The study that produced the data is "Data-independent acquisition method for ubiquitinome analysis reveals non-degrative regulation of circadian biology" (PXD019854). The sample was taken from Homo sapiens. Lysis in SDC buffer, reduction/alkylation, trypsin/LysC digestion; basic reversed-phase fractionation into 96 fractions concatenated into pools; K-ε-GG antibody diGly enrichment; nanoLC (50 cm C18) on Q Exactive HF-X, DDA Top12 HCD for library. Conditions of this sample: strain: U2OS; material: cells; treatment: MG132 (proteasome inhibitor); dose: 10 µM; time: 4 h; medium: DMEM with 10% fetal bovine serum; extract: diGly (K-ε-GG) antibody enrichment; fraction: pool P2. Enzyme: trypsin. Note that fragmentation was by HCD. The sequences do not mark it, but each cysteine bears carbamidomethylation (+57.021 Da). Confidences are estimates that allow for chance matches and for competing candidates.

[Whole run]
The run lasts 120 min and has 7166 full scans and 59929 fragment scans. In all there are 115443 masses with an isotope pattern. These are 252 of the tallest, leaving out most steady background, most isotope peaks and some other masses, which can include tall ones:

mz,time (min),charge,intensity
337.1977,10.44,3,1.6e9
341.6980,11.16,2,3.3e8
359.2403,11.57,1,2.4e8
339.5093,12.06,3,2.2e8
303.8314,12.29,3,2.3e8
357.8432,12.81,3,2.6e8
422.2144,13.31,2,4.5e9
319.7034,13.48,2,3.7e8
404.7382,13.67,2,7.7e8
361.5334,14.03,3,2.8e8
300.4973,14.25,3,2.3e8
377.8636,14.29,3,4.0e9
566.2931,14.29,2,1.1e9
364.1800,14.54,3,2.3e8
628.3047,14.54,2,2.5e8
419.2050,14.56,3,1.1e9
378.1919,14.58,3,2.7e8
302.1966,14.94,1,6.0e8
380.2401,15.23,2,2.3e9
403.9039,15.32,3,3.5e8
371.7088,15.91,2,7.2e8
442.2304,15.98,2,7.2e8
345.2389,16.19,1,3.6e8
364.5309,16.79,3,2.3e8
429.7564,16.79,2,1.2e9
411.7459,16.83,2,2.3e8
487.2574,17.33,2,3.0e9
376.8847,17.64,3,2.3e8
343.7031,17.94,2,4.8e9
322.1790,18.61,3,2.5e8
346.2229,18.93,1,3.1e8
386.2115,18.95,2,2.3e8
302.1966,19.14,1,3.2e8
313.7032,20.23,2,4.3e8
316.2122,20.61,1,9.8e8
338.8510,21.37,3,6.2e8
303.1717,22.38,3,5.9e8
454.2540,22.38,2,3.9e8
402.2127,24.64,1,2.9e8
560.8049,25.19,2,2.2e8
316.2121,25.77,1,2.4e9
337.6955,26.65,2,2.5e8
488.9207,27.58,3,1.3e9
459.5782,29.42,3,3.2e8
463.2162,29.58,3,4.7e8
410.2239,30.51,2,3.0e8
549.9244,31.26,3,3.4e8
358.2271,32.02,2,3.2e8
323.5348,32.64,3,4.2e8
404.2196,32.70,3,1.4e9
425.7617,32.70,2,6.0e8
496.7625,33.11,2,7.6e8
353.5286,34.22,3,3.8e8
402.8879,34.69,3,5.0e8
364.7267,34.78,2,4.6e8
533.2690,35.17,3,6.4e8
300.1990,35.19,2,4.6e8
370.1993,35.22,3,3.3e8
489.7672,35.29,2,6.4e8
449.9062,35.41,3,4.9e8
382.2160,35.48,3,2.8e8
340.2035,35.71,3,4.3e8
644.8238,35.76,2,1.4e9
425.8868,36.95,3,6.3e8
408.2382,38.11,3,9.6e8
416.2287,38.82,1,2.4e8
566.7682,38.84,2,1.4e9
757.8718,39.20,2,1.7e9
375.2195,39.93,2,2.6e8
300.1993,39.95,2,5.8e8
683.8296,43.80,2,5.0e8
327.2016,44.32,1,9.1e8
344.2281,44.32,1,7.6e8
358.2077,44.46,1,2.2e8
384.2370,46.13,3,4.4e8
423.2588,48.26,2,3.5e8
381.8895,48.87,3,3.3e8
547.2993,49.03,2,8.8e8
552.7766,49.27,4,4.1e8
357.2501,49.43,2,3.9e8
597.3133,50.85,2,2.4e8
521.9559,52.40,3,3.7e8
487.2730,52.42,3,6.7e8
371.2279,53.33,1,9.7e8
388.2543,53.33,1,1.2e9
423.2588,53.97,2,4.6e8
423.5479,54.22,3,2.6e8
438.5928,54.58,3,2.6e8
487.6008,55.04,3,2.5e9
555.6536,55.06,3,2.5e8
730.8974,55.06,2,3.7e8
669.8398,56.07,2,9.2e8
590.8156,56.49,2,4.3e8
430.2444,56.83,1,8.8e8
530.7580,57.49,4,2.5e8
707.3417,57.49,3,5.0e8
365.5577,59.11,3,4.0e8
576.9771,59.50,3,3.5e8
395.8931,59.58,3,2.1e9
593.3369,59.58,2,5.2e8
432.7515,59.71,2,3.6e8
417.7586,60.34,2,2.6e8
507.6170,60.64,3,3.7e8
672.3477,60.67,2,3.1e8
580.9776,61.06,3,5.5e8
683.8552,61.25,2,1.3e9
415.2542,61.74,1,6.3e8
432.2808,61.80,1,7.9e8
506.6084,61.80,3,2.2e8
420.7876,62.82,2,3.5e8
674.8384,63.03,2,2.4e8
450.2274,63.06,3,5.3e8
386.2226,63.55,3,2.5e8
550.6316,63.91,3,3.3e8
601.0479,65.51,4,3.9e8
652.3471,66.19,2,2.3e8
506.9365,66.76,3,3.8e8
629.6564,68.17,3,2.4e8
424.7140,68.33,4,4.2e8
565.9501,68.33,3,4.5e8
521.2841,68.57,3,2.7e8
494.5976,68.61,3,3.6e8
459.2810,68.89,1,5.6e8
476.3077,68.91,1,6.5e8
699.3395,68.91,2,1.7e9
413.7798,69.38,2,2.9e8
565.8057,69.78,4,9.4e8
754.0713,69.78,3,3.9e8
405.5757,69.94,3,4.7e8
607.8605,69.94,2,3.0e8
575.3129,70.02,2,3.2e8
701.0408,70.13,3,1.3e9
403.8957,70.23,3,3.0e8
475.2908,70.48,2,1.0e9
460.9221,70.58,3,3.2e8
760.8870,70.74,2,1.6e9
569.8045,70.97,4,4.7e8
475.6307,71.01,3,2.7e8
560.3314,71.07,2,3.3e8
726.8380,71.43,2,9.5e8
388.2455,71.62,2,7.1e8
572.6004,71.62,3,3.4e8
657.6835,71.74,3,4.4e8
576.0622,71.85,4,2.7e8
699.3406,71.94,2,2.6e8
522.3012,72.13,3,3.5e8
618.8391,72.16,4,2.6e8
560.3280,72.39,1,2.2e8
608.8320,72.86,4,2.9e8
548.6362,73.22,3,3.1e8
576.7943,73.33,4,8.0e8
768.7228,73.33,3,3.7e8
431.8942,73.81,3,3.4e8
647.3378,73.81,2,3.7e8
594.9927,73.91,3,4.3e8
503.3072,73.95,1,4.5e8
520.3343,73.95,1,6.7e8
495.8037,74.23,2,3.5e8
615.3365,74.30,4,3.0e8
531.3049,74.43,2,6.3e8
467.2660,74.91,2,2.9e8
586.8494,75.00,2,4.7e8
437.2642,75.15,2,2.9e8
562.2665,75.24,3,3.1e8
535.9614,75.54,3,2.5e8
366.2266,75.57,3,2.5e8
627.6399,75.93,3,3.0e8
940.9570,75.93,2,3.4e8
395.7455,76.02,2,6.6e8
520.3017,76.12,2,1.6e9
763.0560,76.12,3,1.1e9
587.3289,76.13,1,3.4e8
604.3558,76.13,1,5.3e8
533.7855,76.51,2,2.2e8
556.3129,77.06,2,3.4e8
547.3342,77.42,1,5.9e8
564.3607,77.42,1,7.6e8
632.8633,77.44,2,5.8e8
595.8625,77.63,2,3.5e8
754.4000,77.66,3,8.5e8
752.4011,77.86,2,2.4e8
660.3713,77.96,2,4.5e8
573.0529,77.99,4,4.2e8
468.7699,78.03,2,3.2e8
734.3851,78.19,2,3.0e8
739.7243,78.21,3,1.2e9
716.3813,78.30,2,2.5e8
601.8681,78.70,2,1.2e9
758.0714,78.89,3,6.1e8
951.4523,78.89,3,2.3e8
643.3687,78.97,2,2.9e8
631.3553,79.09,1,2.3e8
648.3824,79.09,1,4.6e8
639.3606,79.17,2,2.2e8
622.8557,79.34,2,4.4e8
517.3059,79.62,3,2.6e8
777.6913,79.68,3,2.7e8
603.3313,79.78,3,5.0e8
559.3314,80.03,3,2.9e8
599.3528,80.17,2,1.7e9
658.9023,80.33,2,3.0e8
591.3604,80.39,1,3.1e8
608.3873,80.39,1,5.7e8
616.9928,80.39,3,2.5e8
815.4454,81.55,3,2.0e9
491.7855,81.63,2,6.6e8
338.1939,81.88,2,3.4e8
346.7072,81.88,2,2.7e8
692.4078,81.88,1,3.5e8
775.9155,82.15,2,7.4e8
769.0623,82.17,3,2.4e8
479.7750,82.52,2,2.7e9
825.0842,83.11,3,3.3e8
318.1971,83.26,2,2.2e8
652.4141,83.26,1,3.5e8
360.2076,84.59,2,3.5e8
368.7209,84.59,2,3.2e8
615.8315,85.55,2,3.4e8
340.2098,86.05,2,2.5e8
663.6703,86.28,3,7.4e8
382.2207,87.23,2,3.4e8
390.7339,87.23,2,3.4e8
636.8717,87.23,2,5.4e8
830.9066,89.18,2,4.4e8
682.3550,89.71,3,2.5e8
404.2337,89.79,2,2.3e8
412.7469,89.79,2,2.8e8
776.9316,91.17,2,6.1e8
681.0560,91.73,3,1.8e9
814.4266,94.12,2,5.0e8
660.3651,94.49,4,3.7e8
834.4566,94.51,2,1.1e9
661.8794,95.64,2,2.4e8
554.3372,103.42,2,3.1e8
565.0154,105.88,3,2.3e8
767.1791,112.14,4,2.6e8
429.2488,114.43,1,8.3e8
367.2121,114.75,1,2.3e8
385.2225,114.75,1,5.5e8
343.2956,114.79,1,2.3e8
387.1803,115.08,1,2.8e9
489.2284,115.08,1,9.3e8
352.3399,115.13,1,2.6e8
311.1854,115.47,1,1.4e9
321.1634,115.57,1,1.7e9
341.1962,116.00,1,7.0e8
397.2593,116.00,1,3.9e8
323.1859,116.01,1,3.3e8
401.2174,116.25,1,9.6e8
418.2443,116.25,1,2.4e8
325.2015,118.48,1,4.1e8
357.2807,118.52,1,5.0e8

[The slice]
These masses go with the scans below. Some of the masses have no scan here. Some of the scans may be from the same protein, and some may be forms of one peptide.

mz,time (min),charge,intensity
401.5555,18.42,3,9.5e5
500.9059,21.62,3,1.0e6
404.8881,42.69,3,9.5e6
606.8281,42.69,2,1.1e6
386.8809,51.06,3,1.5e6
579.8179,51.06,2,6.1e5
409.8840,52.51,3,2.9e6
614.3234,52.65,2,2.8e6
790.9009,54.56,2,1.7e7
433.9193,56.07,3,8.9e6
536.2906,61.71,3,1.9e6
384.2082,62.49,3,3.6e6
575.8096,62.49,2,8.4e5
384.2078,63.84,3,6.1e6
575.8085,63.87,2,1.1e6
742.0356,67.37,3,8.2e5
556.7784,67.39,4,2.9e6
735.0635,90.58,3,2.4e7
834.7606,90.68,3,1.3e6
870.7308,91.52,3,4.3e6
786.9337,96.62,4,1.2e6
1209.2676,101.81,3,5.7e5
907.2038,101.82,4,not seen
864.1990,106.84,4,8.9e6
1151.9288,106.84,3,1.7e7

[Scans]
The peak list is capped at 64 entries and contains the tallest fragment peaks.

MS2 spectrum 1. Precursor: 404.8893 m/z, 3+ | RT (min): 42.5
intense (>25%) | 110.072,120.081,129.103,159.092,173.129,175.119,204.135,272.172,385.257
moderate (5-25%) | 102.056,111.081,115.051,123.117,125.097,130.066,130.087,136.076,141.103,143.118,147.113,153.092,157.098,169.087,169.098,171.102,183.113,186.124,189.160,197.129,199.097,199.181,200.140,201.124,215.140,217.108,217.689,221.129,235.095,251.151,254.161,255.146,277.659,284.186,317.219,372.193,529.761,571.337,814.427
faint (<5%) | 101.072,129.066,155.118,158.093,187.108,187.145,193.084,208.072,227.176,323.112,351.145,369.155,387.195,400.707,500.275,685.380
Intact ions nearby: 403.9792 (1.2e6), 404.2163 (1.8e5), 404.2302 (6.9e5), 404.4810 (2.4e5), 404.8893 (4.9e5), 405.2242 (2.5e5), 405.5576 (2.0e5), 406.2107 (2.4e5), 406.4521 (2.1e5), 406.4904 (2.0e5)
Likeliest peptide: VGK[+114.0429]ENWLPR
Match confidence: high
From: E3 ubiquitin-protein ligase Itchy homolog (ITCH, Q96J02)
Peak annotations: {"175.119": "y1", "272.172": "y2", "385.257": "y3", "571.337": "y4", "685.380": "y5", "814.427": "y6", "157.098": "b2", "158.093": "y1-NH3", "254.161": "y2-H2O", "255.146": "y2-NH3", "277.659": "y4-NH3++", "129.103": "a2", "102.056": "Imm-E", "159.092": "Imm-W"}

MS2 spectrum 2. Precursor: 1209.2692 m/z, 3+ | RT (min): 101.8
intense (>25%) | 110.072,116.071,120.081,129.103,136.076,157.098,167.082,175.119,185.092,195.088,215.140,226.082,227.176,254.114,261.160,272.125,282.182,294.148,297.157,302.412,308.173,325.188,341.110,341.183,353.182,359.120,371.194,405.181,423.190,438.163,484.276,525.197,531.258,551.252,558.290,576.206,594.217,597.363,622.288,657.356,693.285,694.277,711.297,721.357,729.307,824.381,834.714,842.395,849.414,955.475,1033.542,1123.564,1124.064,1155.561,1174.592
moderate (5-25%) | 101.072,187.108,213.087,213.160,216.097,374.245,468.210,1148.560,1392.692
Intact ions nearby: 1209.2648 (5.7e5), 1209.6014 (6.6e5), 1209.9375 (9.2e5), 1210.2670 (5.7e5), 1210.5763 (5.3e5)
Likeliest peptide: ENDPSSVLLFLTPAQYALM[+15.9949]EK[+114.0429]DALQVAQEM[+15.9949]K
Match confidence: fairly high
From: a variant or close relative of Ras-related protein Rab-34 (RAB34, Q9BZG1)
Peak annotations: {"294.148": "y2", "423.190": "y3", "551.252": "y4", "622.288": "y5", "721.357": "y6", "849.414": "y7", "1033.542": "y9", "1148.560": "y10", "1155.561": "y19++", "1392.692": "y23++", "359.120": "b3", "729.307": "b7", "842.395": "b8", "955.475": "b9", "129.103": "y1-H2O", "405.181": "y3-H2O", "558.290": "y5-CH4SO", "657.356": "y6-CH4SO", "1123.564": "y19-CH4SO++", "226.082": "b2-H2O", "341.110": "b3-H2O", "438.163": "b4-H2O", "525.197": "b5-H2O", "711.297": "b7-H2O", "824.381": "b8-H2O", "216.097": "a2", "157.098": "internal PS-CO", "167.082": "internal PS-H2O", "185.092": "internal PS", "187.108": "internal SV", "213.087": "internal DP", "213.160": "internal VL", "215.140": "internal LT", "227.176": "internal LL", "254.114": "internal PSS-H2O", "261.160": "internal LF", "272.125": "internal PSS", "297.157": "internal PAQ", "371.194": "internal PSSV", "374.245": "internal LLF", "484.276": "internal PSSVL", "531.258": "internal PAQYA", "597.363": "internal PSSVLL", "101.072": "Imm-Q", "120.081": "Imm-F", "136.076": "Imm-Y", "1124.064": "y19-CH4SO++ isotope"}

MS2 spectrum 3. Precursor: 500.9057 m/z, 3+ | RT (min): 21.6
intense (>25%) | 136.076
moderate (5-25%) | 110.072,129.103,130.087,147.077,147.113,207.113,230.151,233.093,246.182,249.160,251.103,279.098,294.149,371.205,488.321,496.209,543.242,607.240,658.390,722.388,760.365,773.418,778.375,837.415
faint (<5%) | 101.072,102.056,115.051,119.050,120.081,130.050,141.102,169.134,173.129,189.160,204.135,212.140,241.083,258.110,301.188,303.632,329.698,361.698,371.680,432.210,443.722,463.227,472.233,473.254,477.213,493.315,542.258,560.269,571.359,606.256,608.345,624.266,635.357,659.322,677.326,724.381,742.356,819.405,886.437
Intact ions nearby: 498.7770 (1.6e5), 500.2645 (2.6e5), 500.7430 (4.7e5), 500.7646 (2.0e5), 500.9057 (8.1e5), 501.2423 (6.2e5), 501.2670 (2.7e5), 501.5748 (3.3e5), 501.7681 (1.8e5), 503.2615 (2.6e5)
Likeliest peptide: K[+114.0429]FADTTVQSDM[+15.9949]K
Match confidence: high
From: Heat shock 70 kDa protein 6 (HSPA6, P17066) (or a close relative)
Peak annotations: {"147.113": "y1", "294.149": "y2", "496.209": "y4", "624.266": "y5", "677.326": "b5", "778.375": "b6", "129.103": "y1-H2O", "130.087": "y1-NH3", "230.151": "y2-CH4SO", "432.210": "y4-CH4SO", "560.269": "y5-CH4SO", "606.256": "y5-H2O", "607.240": "y5-NH3", "303.632": "y5-H2O++", "659.322": "b5-H2O", "760.365": "b6-H2O", "101.072": "Imm-Q", "120.081": "Imm-F"}

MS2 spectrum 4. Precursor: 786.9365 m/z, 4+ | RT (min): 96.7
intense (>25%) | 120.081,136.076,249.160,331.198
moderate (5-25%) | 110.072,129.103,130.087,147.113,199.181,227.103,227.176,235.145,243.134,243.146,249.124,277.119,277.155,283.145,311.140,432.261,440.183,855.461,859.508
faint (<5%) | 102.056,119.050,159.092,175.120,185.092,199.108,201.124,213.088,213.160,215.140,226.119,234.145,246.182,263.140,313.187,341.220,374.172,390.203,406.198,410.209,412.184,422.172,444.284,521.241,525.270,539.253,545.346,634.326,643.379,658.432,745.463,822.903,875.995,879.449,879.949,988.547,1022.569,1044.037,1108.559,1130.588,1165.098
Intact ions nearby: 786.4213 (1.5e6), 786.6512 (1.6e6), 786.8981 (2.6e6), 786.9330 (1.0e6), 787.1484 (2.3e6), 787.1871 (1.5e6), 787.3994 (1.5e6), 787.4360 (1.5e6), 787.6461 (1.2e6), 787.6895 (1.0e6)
Likeliest peptide: ILNK[+114.0429]PVGLKDLESIDPEFYNSLIWVK
Match confidence: low
Not ruled out: ILNKPVGLK[+114.0429]DLESIDPEFYNSLIWVK, very low
These differ only in where the modification sits.
From: E3 ubiquitin-protein ligase Itchy homolog (ITCH, Q96J02)
Peak annotations under the best match: {"147.113": "y1", "246.182": "y2", "432.261": "y3", "545.346": "y4", "658.432": "y5", "745.463": "y6", "859.508": "y7", "1022.569": "y8", "227.176": "b2", "341.220": "b3", "988.547": "b17++", "129.103": "y1-H2O", "130.087": "y1-NH3", "199.181": "a2", "185.092": "internal DP-CO", "199.108": "internal PE-CO", "201.124": "internal SI", "213.088": "internal DP", "215.140": "internal LE-CO", "227.103": "internal PE", "243.134": "internal LE", "249.124": "internal EF-CO", "277.119": "internal EF", "283.145": "internal FY-CO", "311.140": "internal FY", "374.172": "internal PEF", "422.172": "internal EFY-H2O", "440.183": "internal EFY", "102.056": "Imm-E", "120.081": "Imm-F", "136.076": "Imm-Y", "159.092": "Imm-W"}

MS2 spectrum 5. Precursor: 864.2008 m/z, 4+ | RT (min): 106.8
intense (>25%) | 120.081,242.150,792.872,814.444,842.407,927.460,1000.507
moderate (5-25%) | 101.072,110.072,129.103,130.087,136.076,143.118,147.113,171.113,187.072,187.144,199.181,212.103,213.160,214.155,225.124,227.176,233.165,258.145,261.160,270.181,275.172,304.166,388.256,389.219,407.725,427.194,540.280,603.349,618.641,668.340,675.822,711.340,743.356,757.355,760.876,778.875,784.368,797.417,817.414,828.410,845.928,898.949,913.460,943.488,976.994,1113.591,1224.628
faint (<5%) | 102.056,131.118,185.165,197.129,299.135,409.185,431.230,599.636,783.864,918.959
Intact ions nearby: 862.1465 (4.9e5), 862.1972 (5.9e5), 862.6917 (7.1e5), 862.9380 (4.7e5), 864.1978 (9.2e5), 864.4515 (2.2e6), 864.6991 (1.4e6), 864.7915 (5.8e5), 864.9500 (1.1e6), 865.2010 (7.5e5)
Likeliest peptide: YPSFVEAAHEPDGLAVLGVFLQIGEPNSQLQK
Match confidence: fairly high
From: Carbonic anhydrase 13 (CA13, Q8N1Q1)
Peak annotations: {"147.113": "y1", "275.172": "y2", "388.256": "y3", "603.349": "y5", "814.444": "y7", "407.725": "y7++", "943.488": "y8", "1000.507": "y9", "1113.591": "y10", "757.355": "b14++", "792.872": "b15++", "842.407": "b16++", "898.949": "b17++", "927.460": "b18++", "976.994": "b19++", "129.103": "y1-H2O", "130.087": "y1-NH3", "258.145": "y2-NH3", "797.417": "y7-NH3", "1224.628": "y11-NH3", "783.864": "b15-H2O++", "143.118": "internal GL-CO", "171.113": "internal GL", "185.165": "internal VL-CO", "187.072": "internal GE", "212.103": "internal PN", "213.160": "internal VL", "214.155": "internal LQ-CO", "233.165": "internal FL-CO", "242.150": "internal LQ", "261.160": "internal FL", "270.181": "internal VLG", "299.135": "internal PNS", "304.166": "internal GVF", "389.219": "internal FLQ", "409.185": "internal EAAH", "427.194": "internal PNSQ", "431.230": "internal PSFV", "540.280": "internal PNSQL", "668.340": "internal PNSQLQ", "101.072": "Imm-Q", "102.056": "Imm-E", "110.072": "Imm-H", "120.081": "Imm-F", "136.076": "Imm-Y", "784.368": "b15-H2O++ isotope"}

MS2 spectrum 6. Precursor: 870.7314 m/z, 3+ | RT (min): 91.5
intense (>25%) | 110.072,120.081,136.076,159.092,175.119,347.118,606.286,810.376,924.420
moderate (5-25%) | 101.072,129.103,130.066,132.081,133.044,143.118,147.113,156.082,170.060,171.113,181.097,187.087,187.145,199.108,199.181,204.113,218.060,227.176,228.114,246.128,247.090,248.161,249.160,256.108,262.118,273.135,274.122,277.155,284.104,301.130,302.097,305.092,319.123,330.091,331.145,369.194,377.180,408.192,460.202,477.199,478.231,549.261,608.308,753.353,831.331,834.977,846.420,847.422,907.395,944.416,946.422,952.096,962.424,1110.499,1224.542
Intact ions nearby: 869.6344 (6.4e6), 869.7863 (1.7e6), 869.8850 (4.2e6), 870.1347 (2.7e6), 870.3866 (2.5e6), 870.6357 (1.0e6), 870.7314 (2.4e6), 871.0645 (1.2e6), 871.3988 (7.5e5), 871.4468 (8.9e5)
Likeliest peptide: VACGSSEGTIYLFNWNGFGATSDR at M+1
Match confidence: high
From: WD repeat-containing protein 55 (WDR55, Q9H6Y2)
Peak annotations: {"175.119": "y1", "377.180": "y3", "478.231": "y4", "549.261": "y5", "606.286": "y6", "753.353": "y7", "810.376": "y8", "924.420": "y9", "1110.499": "y10", "1224.542": "y11", "171.113": "b2", "331.145": "b3", "962.424": "b10", "907.395": "y9-NH3", "831.331": "b9-H2O", "944.416": "b10-H2O", "143.118": "a2", "218.060": "internal CG", "249.160": "internal IY-CO", "262.118": "internal FN", "273.135": "internal NW-CO", "277.155": "internal IY", "301.130": "internal NW", "305.092": "internal CGS", "120.081": "Imm-F", "133.044": "Imm-C(cam)", "136.076": "Imm-Y", "159.092": "Imm-W"}

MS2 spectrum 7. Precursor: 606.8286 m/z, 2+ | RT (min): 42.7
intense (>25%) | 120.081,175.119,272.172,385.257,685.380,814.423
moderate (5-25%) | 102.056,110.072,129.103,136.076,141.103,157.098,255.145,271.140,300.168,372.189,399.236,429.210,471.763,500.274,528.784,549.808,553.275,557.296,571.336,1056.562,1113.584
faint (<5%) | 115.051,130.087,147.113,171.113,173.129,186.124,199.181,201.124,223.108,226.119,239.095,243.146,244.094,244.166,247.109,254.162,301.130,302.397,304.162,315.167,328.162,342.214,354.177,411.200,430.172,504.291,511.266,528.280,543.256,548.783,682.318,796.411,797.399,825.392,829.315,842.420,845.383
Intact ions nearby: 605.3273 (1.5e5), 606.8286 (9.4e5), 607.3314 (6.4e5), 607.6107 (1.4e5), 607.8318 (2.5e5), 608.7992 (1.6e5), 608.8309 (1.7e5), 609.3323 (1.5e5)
Same neutral mass as scan 1, at another charge and at about the same time. The peaks in common include that scan's b2, y1, y2, y3, y4, y5 and y6.
Likeliest peptide: VGK[+114.0429]ENWLPR
Match confidence: high
From: E3 ubiquitin-protein ligase Itchy homolog (ITCH, Q96J02)
Peak annotations: {"175.119": "y1", "272.172": "y2", "385.257": "y3", "571.336": "y4", "685.380": "y5", "814.423": "y6", "1056.562": "y7", "528.784": "y7++", "1113.584": "y8", "557.296": "y8++", "157.098": "b2", "399.236": "b3", "528.280": "b4", "254.162": "y2-H2O", "255.145": "y2-NH3", "796.411": "y6-H2O", "797.399": "y6-NH3", "548.783": "y8-NH3++", "129.103": "a2", "244.094": "internal EN", "300.168": "internal GK[+114.0429]", "301.130": "internal NW", "354.177": "internal K[+114.0429]E-H2O", "372.189": "internal K[+114.0429]E", "411.200": "internal GK[+114.0429]E-H2O", "429.210": "internal GK[+114.0429]E", "430.172": "internal ENW", "511.266": "internal NWLP", "543.256": "internal GK[+114.0429]EN", "102.056": "Imm-E"}

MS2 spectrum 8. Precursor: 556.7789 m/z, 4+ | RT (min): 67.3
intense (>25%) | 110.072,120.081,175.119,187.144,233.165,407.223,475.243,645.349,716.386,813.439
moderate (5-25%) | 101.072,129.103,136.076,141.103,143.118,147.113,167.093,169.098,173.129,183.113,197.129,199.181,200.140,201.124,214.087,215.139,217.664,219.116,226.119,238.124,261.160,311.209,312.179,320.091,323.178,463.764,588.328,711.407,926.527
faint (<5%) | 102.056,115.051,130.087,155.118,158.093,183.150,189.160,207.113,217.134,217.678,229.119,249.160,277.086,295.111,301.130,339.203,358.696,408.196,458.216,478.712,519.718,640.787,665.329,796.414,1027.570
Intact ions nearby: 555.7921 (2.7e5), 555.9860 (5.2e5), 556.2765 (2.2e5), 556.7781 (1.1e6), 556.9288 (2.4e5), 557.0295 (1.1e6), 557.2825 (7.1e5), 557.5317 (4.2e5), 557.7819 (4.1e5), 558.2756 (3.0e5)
Likeliest peptide: IFM[+15.9949]EK[+114.0429]GDM[+15.9949]VTLPAGIYHR
Match confidence: high
From: Acireductone dioxygenase (ADI1, Q9BV57)
Peak annotations: {"175.119": "y1", "312.179": "y2", "475.243": "y3", "238.124": "y3++", "588.328": "y4", "645.349": "y5", "323.178": "y5++", "716.386": "y6", "358.696": "y6++", "813.439": "y7", "407.223": "y7++", "926.527": "y8", "463.764": "y8++", "1027.570": "y9", "261.160": "b2", "408.196": "b3", "158.093": "y1-NH3", "458.216": "y3-NH3", "796.414": "y7-NH3", "640.787": "b10-H2O++", "233.165": "a2", "141.103": "internal PA-CO", "169.098": "internal PA", "173.129": "internal VT-CO", "183.113": "internal VT-H2O", "187.144": "internal TL-CO", "197.129": "internal TL-H2O", "201.124": "internal VT", "215.139": "internal TL", "226.119": "internal PAG", "277.086": "internal M[+15.9949]E", "295.111": "internal FM[+15.9949]", "301.130": "internal YH", "320.091": "internal GDM[+15.9949]", "339.203": "internal LPAG", "102.056": "Imm-E", "110.072": "Imm-H", "120.081": "Imm-F", "136.076": "Imm-Y"}

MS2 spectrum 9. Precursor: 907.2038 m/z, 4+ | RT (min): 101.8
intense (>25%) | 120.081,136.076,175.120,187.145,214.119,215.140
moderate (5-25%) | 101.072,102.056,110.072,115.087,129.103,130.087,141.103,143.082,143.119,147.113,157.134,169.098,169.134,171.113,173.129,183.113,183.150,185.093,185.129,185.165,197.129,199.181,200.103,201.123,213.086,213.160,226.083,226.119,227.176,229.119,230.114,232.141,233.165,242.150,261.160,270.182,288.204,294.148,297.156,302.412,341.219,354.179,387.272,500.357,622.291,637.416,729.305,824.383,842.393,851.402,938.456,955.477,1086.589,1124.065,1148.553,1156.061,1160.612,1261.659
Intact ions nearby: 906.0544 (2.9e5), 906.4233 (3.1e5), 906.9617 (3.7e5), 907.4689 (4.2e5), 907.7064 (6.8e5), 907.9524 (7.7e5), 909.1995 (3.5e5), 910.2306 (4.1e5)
The same neutral mass as scan 2, in a different charge state and at about the same time. Shared peaks include that scan's b7, b8, b9, y2, y5 and y10.
Likeliest peptide: ENDPSSVLLFLTPAQYALM[+15.9949]EK[+114.0429]DALQVAQEM[+15.9949]K
Match confidence: low
From: a variant or close relative of Ras-related protein Rab-34 (RAB34, Q9BZG1), if the peptide is right
Peak annotations: {"147.113": "y1", "294.148": "y2", "622.291": "y5", "1148.553": "y10", "729.305": "b7", "842.393": "b8", "955.477": "b9", "129.103": "y1-H2O", "130.087": "y1-NH3", "226.083": "b2-H2O", "824.383": "b8-H2O", "938.456": "b9-NH3", "102.056": "a1", "297.156": "internal PAQ", "341.219": "internal LQV", "101.072": "Imm-Q", "120.081": "Imm-F", "136.076": "Imm-Y"}

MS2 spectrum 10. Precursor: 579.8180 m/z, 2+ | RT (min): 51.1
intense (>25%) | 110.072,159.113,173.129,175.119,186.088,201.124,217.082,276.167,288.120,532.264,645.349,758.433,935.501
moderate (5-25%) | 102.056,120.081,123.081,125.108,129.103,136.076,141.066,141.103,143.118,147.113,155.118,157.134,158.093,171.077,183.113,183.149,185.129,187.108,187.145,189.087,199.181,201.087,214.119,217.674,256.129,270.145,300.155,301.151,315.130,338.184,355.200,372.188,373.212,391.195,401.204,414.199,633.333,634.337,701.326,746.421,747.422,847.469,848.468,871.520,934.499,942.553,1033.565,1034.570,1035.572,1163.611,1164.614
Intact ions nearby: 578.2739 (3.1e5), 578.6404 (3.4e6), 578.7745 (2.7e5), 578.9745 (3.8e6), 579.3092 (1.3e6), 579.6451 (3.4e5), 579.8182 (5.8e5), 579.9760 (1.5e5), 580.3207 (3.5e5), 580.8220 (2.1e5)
Likeliest peptide: TDAILLGHYR
Match confidence: high
From: F-box only protein 9 (FBXO9, Q9UK97)
Peak annotations: {"175.119": "y1", "338.184": "y2", "532.264": "y4", "645.349": "y5", "758.433": "y6", "871.520": "y7", "942.553": "y8", "217.082": "b2", "288.120": "b3", "401.204": "b4", "158.093": "y1-NH3", "189.087": "a2", "373.212": "a4", "300.155": "internal DAI", "110.072": "Imm-H", "136.076": "Imm-Y"}

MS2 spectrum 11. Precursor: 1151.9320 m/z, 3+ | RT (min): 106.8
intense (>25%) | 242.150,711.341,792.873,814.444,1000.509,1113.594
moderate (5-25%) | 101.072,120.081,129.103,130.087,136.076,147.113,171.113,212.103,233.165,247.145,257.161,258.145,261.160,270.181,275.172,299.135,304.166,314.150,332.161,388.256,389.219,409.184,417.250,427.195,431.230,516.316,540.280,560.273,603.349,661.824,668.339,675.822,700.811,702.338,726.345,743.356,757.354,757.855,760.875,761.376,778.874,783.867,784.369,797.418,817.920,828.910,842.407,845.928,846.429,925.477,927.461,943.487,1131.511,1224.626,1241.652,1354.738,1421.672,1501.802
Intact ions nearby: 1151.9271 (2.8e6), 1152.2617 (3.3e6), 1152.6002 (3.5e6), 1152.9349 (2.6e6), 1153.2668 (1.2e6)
The same neutral mass as scan 5, at another charge and at about the same time. The peaks in common include scan 5's y1, y2, y3, y5, y7, y8, y9 and y10.
Likeliest peptide: YPSFVEAAHEPDGLAVLGVFLQIGEPNSQLQK
Match confidence: high
From: Carbonic anhydrase 13 (CA13, Q8N1Q1)
Peak annotations: {"147.113": "y1", "275.172": "y2", "388.256": "y3", "516.316": "y4", "603.349": "y5", "814.444": "y7", "943.487": "y8", "1000.509": "y9", "1113.594": "y10", "1241.652": "y11", "1354.738": "y12", "1501.802": "y13", "1131.511": "b10", "700.811": "b13++", "757.354": "b14++", "792.873": "b15++", "842.407": "b16++", "927.461": "b18++", "129.103": "y1-H2O", "130.087": "y1-NH3", "257.161": "y2-H2O", "258.145": "y2-NH3", "797.418": "y7-NH3", "925.477": "y8-H2O", "1224.626": "y11-NH3", "783.867": "b15-H2O++", "171.113": "internal GL", "212.103": "internal PN", "233.165": "internal FL-CO", "242.150": "internal LQ", "247.145": "internal FV", "261.160": "internal FL", "270.181": "internal VLG", "299.135": "internal PNS", "304.166": "internal GVF", "314.150": "internal PSF-H2O", "332.161": "internal PSF", "389.219": "internal FLQ", "409.184": "internal EAAH", "417.250": "internal LGVF", "427.195": "internal PNSQ", "431.230": "internal PSFV", "540.280": "internal PNSQL", "560.273": "internal PSFVE", "668.339": "internal PNSQLQ", "101.072": "Imm-Q", "120.081": "Imm-F", "136.076": "Imm-Y", "757.855": "b14++ isotope", "784.369": "b15-H2O++ isotope"}

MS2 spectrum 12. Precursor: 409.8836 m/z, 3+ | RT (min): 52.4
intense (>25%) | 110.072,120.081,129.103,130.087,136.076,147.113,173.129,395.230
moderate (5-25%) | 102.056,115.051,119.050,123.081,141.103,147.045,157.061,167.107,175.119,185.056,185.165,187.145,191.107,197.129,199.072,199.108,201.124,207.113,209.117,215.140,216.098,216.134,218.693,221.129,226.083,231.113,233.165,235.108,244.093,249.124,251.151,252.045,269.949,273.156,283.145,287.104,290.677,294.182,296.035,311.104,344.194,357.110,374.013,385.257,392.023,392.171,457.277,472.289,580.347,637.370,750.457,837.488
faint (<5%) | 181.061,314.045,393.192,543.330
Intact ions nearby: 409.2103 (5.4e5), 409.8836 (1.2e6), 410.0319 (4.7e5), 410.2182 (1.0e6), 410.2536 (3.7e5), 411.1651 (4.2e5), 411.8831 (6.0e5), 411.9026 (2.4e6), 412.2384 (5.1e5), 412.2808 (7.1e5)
Likeliest peptide: NEFSLK[+114.0429]TFK
Match confidence: high
From: Matrilin-2 (MATN2, O00339)
Peak annotations: {"147.113": "y1", "294.182": "y2", "395.230": "y3", "637.370": "y4", "750.457": "y5", "837.488": "y6", "244.093": "b2", "129.103": "y1-H2O", "130.087": "y1-NH3", "226.083": "b2-H2O", "216.098": "a2", "457.277": "internal LK[+114.0429]T", "102.056": "Imm-E", "120.081": "Imm-F"}

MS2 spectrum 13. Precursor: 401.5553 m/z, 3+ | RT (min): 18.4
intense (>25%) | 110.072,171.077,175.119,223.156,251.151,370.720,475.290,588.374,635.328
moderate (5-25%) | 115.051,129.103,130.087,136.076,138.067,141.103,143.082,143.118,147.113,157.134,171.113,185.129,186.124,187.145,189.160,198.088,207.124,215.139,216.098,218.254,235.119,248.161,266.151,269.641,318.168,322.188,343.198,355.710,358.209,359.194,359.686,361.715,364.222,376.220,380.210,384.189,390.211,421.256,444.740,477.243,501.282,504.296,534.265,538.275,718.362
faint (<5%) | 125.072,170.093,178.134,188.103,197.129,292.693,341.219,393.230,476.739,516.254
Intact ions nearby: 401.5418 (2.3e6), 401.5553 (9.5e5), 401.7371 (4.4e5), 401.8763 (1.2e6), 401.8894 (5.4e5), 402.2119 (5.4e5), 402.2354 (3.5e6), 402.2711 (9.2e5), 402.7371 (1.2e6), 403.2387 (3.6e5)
Likeliest peptide: LAK[+114.0429]EIGSTNR
Match confidence: fairly high
From: tRNA (uracil-5-)-methyltransferase homolog A (TRMT2A, Q8IZ69)
Peak annotations: {"175.119": "y1", "390.211": "y3", "477.243": "y4", "534.265": "y5", "185.129": "b2", "516.254": "y5-H2O", "157.134": "a2"}
Another precursor seems to contribute: HLAVM[+15.9949]PHPER, charge 3, m/z 401.54; its peaks: b2 251.151, b3 322.188, b4 421.256, y4 538.275, y5 635.328

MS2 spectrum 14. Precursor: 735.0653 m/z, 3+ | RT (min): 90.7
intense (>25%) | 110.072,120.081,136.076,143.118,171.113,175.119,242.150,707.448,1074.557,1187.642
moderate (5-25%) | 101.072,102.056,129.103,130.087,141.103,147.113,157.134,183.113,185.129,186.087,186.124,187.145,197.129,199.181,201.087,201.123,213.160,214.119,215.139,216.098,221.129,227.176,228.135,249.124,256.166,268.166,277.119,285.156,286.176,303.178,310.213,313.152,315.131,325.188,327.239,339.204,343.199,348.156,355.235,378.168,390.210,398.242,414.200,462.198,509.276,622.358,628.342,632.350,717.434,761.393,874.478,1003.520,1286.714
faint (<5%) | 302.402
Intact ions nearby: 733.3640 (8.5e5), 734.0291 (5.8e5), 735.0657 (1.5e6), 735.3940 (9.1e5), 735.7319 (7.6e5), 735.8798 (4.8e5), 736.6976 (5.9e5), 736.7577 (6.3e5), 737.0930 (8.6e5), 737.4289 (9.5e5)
Likeliest peptide: VAALTFEANVLAELEK[+114.0429]SGAR
Match confidence: high
From: Ras-related protein Rab-34 (RAB34, Q9BZG1)
Peak annotations: {"175.119": "y1", "303.178": "y3", "390.210": "y4", "632.350": "y5", "761.393": "y6", "874.478": "y7", "1003.520": "y8", "1074.557": "y9", "1187.642": "y10", "1286.714": "y11", "171.113": "b2", "242.150": "b3", "355.235": "b4", "143.118": "a2", "327.239": "a4", "157.134": "internal AL-CO", "185.129": "internal AL", "186.087": "internal AN", "186.124": "internal NV-CO", "187.145": "internal LT-CO", "197.129": "internal LT-H2O", "201.087": "internal EA", "213.160": "internal VL", "214.119": "internal NV", "215.139": "internal LT", "216.098": "internal SGA", "221.129": "internal TF-CO", "249.124": "internal TF", "256.166": "internal AAL", "268.166": "internal ALT-H2O", "277.119": "internal FE", "285.156": "internal ANV", "286.176": "internal ALT", "315.131": "internal EAN", "348.156": "internal FEA", "378.168": "internal TFE", "398.242": "internal ANVL", "414.200": "internal EANV", "462.198": "internal FEAN", "102.056": "Imm-E", "120.081": "Imm-F"}

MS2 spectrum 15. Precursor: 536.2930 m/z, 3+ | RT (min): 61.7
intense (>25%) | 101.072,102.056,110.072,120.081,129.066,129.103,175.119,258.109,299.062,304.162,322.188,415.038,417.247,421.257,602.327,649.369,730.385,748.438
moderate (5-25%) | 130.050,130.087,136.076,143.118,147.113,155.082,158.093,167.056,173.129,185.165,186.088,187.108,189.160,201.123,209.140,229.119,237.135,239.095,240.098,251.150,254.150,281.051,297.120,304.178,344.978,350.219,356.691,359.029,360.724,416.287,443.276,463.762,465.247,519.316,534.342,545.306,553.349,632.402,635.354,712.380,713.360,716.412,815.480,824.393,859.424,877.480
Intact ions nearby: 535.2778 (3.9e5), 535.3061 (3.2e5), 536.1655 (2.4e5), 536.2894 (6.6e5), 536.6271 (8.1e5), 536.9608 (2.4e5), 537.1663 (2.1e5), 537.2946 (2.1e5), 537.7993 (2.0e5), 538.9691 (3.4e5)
Likeliest peptide: AIHVLDVEQGQLER
Match confidence: high
From: WD repeat-containing protein 55 (WDR55, Q9H6Y2)
Peak annotations: {"175.119": "y1", "304.162": "y2", "417.247": "y3", "545.306": "y4", "602.327": "y5", "730.385": "y6", "859.424": "y7", "322.188": "b3", "421.257": "b4", "534.342": "b5", "649.369": "b6", "748.438": "b7", "877.480": "b8", "158.093": "y1-NH3", "712.380": "y6-H2O", "713.360": "y6-NH3", "356.691": "y6-H2O++", "304.178": "b3-H2O", "186.088": "internal QG", "201.123": "internal LD-CO", "209.140": "internal HV-CO", "229.119": "internal LD", "237.135": "internal HV", "240.098": "internal EQ-H2O", "251.150": "internal IH", "258.109": "internal EQ", "350.219": "internal IHV", "465.247": "internal HVLD", "101.072": "Imm-Q", "102.056": "Imm-E", "110.072": "Imm-H"}

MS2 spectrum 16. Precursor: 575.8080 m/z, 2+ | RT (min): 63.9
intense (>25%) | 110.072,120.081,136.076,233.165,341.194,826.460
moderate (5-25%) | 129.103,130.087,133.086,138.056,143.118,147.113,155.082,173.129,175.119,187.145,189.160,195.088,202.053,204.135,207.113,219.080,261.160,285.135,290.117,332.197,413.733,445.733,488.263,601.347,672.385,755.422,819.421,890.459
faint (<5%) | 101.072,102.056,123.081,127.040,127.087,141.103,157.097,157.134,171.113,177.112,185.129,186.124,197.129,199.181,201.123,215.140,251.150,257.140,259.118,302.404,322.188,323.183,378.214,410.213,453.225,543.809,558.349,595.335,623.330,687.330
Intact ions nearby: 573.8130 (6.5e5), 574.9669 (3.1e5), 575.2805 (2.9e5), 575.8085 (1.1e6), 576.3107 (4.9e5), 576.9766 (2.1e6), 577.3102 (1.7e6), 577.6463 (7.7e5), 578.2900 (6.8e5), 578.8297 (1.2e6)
Likeliest peptide: FIAM[+15.9949]ALFHGK
Match confidence: high
From: E3 ubiquitin-protein ligase Itchy homolog (ITCH, Q96J02) (or a close relative)
Peak annotations: {"147.113": "y1", "204.135": "y2", "341.194": "y3", "488.263": "y4", "601.347": "y5", "672.385": "y6", "819.421": "y7", "410.213": "y7++", "890.459": "y8", "445.733": "y8++", "261.160": "b2", "332.197": "b3", "129.103": "y1-H2O", "130.087": "y1-NH3", "186.124": "y2-H2O", "323.183": "y3-H2O", "755.422": "y7-CH4SO", "378.214": "y7-CH4SO++", "826.460": "y8-CH4SO", "413.733": "y8-CH4SO++", "233.165": "a2", "543.809": "p-CH4SO++", "157.134": "internal IA-CO", "185.129": "internal IA", "195.088": "internal HG", "219.080": "internal AM[+15.9949]", "257.140": "internal FH-CO", "285.135": "internal FH", "290.117": "internal AM[+15.9949]A", "110.072": "Imm-H", "120.081": "Imm-F"}

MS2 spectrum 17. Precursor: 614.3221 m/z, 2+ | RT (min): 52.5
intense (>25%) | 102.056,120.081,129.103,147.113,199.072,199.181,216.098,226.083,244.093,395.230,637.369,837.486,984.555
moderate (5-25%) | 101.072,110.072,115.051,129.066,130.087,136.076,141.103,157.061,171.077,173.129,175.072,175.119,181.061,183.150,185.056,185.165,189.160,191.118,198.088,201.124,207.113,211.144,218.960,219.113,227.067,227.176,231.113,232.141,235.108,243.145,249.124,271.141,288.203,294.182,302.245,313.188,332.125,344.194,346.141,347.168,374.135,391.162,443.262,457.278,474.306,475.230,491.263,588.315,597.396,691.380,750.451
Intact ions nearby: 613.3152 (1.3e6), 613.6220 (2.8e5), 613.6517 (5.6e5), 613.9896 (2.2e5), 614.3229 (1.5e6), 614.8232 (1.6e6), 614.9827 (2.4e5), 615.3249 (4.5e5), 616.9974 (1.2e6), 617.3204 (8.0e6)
The same neutral mass as scan 12, in a different charge state and at about the same time. Recurring here: scan 12's b2, y1, y2, y3, y4, y5 and y6.
Likeliest peptide: NEFSLK[+114.0429]TFK
Match confidence: high
From: Matrilin-2 (MATN2, O00339)
Peak annotations: {"147.113": "y1", "294.182": "y2", "395.230": "y3", "637.369": "y4", "750.451": "y5", "837.486": "y6", "984.555": "y7", "244.093": "b2", "391.162": "b3", "129.103": "y1-H2O", "130.087": "y1-NH3", "226.083": "b2-H2O", "227.067": "b2-NH3", "374.135": "b3-NH3", "216.098": "a2", "173.129": "internal SL-CO", "201.124": "internal SL", "207.113": "internal FS-CO", "231.113": "internal TF-H2O", "235.108": "internal FS", "249.124": "internal TF", "344.194": "internal K[+114.0429]T", "443.262": "internal SLK[+114.0429]", "457.278": "internal LK[+114.0429]T", "491.263": "internal K[+114.0429]TF", "102.056": "Imm-E", "120.081": "Imm-F"}

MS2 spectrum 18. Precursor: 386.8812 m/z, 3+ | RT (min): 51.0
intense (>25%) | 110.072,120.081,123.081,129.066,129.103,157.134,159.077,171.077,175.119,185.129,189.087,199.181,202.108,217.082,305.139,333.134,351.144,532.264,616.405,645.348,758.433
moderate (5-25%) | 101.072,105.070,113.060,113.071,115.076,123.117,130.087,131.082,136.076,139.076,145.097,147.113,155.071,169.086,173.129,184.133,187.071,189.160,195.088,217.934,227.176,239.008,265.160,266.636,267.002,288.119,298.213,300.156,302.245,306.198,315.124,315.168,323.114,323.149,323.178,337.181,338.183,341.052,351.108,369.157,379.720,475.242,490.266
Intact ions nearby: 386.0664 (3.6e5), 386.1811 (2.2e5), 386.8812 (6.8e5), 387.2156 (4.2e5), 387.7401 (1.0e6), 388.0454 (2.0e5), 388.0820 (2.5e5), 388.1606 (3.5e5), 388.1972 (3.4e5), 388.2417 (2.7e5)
Same neutral mass as scan 10, in a different charge state and at about the same time. Shared peaks include scan 10's b2, b3, y1, y2, y4, y5 and y6.
Likeliest peptide: TDAILLGHYR
Match confidence: high
From: F-box only protein 9 (FBXO9, Q9UK97)
Peak annotations: {"175.119": "y1", "338.183": "y2", "475.242": "y3", "532.264": "y4", "266.636": "y4++", "645.348": "y5", "323.178": "y5++", "758.433": "y6", "379.720": "y6++", "217.082": "b2", "288.119": "b3", "189.087": "a2", "298.213": "internal AIL", "300.156": "internal DAI", "110.072": "Imm-H", "136.076": "Imm-Y"}

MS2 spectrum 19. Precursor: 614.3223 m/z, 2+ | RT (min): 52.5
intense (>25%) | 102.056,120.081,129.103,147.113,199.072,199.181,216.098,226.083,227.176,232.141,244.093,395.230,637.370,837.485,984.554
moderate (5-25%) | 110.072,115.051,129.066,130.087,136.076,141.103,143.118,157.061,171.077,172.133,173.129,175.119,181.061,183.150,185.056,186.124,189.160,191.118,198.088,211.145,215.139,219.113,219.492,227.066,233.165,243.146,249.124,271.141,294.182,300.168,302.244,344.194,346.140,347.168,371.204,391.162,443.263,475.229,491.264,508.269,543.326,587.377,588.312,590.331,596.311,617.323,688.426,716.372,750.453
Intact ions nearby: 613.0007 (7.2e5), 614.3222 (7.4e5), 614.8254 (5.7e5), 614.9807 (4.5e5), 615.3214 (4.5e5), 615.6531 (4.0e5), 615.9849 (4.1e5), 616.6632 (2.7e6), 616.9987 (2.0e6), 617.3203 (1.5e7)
The same precursor as scan 17 and at about the same time. Recurring here: scan 17's b3, y1, y2, y3, y4, y5, y6 and y7.
Likeliest peptide: NEFSLK[+114.0429]TFK
Match confidence: high
From: Matrilin-2 (MATN2, O00339)
Peak annotations: {"147.113": "y1", "294.182": "y2", "395.230": "y3", "637.370": "y4", "750.453": "y5", "837.485": "y6", "984.554": "y7", "244.093": "b2", "391.162": "b3", "129.103": "y1-H2O", "130.087": "y1-NH3", "226.083": "b2-H2O", "227.066": "b2-NH3", "216.098": "a2", "249.124": "internal TF", "344.194": "internal K[+114.0429]T", "443.263": "internal SLK[+114.0429]", "491.264": "internal K[+114.0429]TF", "590.331": "internal FSLK[+114.0429]", "102.056": "Imm-E", "120.081": "Imm-F"}

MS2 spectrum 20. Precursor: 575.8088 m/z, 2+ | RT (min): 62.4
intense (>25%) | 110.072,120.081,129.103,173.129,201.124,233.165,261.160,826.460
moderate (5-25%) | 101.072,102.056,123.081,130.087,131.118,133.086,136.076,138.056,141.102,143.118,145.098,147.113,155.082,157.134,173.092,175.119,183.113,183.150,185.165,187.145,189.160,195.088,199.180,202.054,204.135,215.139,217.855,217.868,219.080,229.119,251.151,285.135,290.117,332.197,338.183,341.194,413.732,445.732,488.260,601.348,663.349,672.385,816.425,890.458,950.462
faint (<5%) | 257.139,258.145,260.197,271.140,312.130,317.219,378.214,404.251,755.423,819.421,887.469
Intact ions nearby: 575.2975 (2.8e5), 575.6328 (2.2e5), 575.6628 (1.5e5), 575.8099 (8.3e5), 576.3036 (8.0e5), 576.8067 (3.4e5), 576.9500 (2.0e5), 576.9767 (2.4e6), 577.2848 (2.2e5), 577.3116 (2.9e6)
The same precursor as scan 16. The peaks in common include scan 16's y2, y3, y4, y5, y6, y7, y8 and y8++.
Likeliest peptide: FIAM[+15.9949]ALFHGK
Match confidence: high
From: E3 ubiquitin-protein ligase Itchy homolog (ITCH, Q96J02) (or a close relative)
Peak annotations: {"147.113": "y1", "204.135": "y2", "341.194": "y3", "488.260": "y4", "601.348": "y5", "672.385": "y6", "819.421": "y7", "890.458": "y8", "445.732": "y8++", "261.160": "b2", "332.197": "b3", "663.349": "b6", "129.103": "y1-H2O", "130.087": "y1-NH3", "755.423": "y7-CH4SO", "826.460": "y8-CH4SO", "413.732": "y8-CH4SO++", "233.165": "a2", "195.088": "internal HG", "219.080": "internal AM[+15.9949]", "257.139": "internal FH-CO", "285.135": "internal FH", "290.117": "internal AM[+15.9949]A", "110.072": "Imm-H", "120.081": "Imm-F"}

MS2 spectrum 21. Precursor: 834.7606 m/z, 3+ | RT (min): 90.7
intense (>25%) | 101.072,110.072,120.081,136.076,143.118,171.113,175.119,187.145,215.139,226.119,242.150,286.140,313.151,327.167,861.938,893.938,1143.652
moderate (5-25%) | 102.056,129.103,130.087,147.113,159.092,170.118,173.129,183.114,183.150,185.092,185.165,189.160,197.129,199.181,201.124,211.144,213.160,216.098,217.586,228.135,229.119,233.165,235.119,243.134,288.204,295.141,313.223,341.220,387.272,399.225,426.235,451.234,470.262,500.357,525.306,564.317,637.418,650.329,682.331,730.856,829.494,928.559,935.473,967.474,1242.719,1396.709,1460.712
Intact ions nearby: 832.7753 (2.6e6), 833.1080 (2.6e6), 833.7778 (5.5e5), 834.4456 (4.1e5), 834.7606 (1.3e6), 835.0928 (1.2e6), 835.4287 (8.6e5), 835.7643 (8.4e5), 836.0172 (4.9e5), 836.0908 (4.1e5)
Likeliest peptide: AVAVDLFPQTPHCEM[+15.9949]LILFER
Match confidence: high
From: tRNA (uracil-5-)-methyltransferase homolog A (TRMT2A, Q8IZ69)
Peak annotations: {"175.119": "y1", "451.234": "y3", "226.119": "y3++", "564.317": "y4", "682.331": "y10++", "1460.712": "y11", "730.856": "y11++", "893.938": "y14++", "967.474": "y15++", "171.113": "b2", "242.150": "b3", "341.220": "b4", "650.329": "y10-CH4SO++", "1396.709": "y11-CH4SO", "861.938": "y14-CH4SO++", "935.473": "y15-CH4SO++", "143.118": "a2", "313.223": "a4", "201.124": "internal DL-CO", "229.119": "internal DL", "235.119": "internal PH", "286.140": "internal AVD", "327.167": "internal PQT", "399.225": "internal AVDL", "101.072": "Imm-Q", "102.056": "Imm-E", "110.072": "Imm-H", "120.081": "Imm-F"}

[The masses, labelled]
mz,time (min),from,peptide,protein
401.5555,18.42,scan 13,LAK[+114.0429]EIGSTNR,TRMT2A
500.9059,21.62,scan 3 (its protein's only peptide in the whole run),K[+114.0429]FADTTVQSDM[+15.9949]K,HSPA6 (or a close relative) (rests on one peptide)
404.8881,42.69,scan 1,VGK[+114.0429]ENWLPR,ITCH
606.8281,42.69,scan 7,VGK[+114.0429]ENWLPR,ITCH
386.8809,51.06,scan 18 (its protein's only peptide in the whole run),TDAILLGHYR,FBXO9 (rests on one peptide)
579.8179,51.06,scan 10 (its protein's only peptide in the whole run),TDAILLGHYR,FBXO9 (rests on one peptide)
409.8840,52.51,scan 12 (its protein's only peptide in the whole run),NEFSLK[+114.0429]TFK,MATN2 (rests on one peptide)
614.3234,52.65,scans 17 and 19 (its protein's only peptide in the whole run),NEFSLK[+114.0429]TFK,MATN2 (rests on one peptide)
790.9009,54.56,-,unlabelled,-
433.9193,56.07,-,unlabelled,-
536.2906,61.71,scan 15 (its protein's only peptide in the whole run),AIHVLDVEQGQLER,WDR55 (rests on one peptide)
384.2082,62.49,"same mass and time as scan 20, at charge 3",FIAM[+15.9949]ALFHGK,ITCH (or a close relative)
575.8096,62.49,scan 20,FIAM[+15.9949]ALFHGK,ITCH (or a close relative)
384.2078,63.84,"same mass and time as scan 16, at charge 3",FIAM[+15.9949]ALFHGK,ITCH (or a close relative)
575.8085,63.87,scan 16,FIAM[+15.9949]ALFHGK,ITCH (or a close relative)
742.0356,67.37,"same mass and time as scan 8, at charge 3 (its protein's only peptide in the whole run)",IFM[+15.9949]EK[+114.0429]GDM[+15.9949]VTLPAGIYHR,ADI1 (rests on one peptide)
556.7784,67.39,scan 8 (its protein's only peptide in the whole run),IFM[+15.9949]EK[+114.0429]GDM[+15.9949]VTLPAGIYHR,ADI1 (rests on one peptide)
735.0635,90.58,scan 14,VAALTFEANVLAELEK[+114.0429]SGAR,RAB34
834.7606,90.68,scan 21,AVAVDLFPQTPHCEM[+15.9949]LILFER,TRMT2A
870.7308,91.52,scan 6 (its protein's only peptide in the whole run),VACGSSEGTIYLFNWNGFGATSDR at M+1,WDR55 (rests on one peptide)
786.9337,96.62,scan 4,ILNK[+114.0429]PVGLKDLESIDPEFYNSLIWVK (site uncertain),ITCH
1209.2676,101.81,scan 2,ENDPSSVLLFLTPAQYALM[+15.9949]EK[+114.0429]DALQVAQEM[+15.9949]K,a variant or close relative of RAB34
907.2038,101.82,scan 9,ENDPSSVLLFLTPAQYALM[+15.9949]EK[+114.0429]DALQVAQEM[+15.9949]K (uncertain),"a variant or close relative of RAB34, if the peptide is right"
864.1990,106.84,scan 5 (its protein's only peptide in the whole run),YPSFVEAAHEPDGLAVLGVFLQIGEPNSQLQK,CA13 (rests on one peptide)
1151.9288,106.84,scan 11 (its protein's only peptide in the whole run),YPSFVEAAHEPDGLAVLGVFLQIGEPNSQLQK,CA13 (rests on one peptide)

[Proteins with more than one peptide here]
- Scans 1, 4, 7, 16 and 20: 3 peptides of E3 ubiquitin-protein ligase Itchy homolog (ITCH, Q96J02). These scans cover residues 644-653, 667-692 and 859-867 of its 903 residues. 1 of the peptides could also come from a close relative.
- Scans 2 and 14: 2 peptides of Ras-related protein Rab-34 (RAB34, Q9BZG1) or of its close relatives. Scan 9 may belong here too.
- Scans 6 and 15: 2 peptides of WD repeat-containing protein 55 (WDR55, Q9H6Y2). These scans cover residues 107-120 and 225-248 of its 383 residues.
- Scans 13 and 21: 2 peptides of tRNA (uracil-5-)-methyltransferase homolog A (TRMT2A, Q8IZ69). These scans cover residues 198-207 and 568-588 of its 625 residues.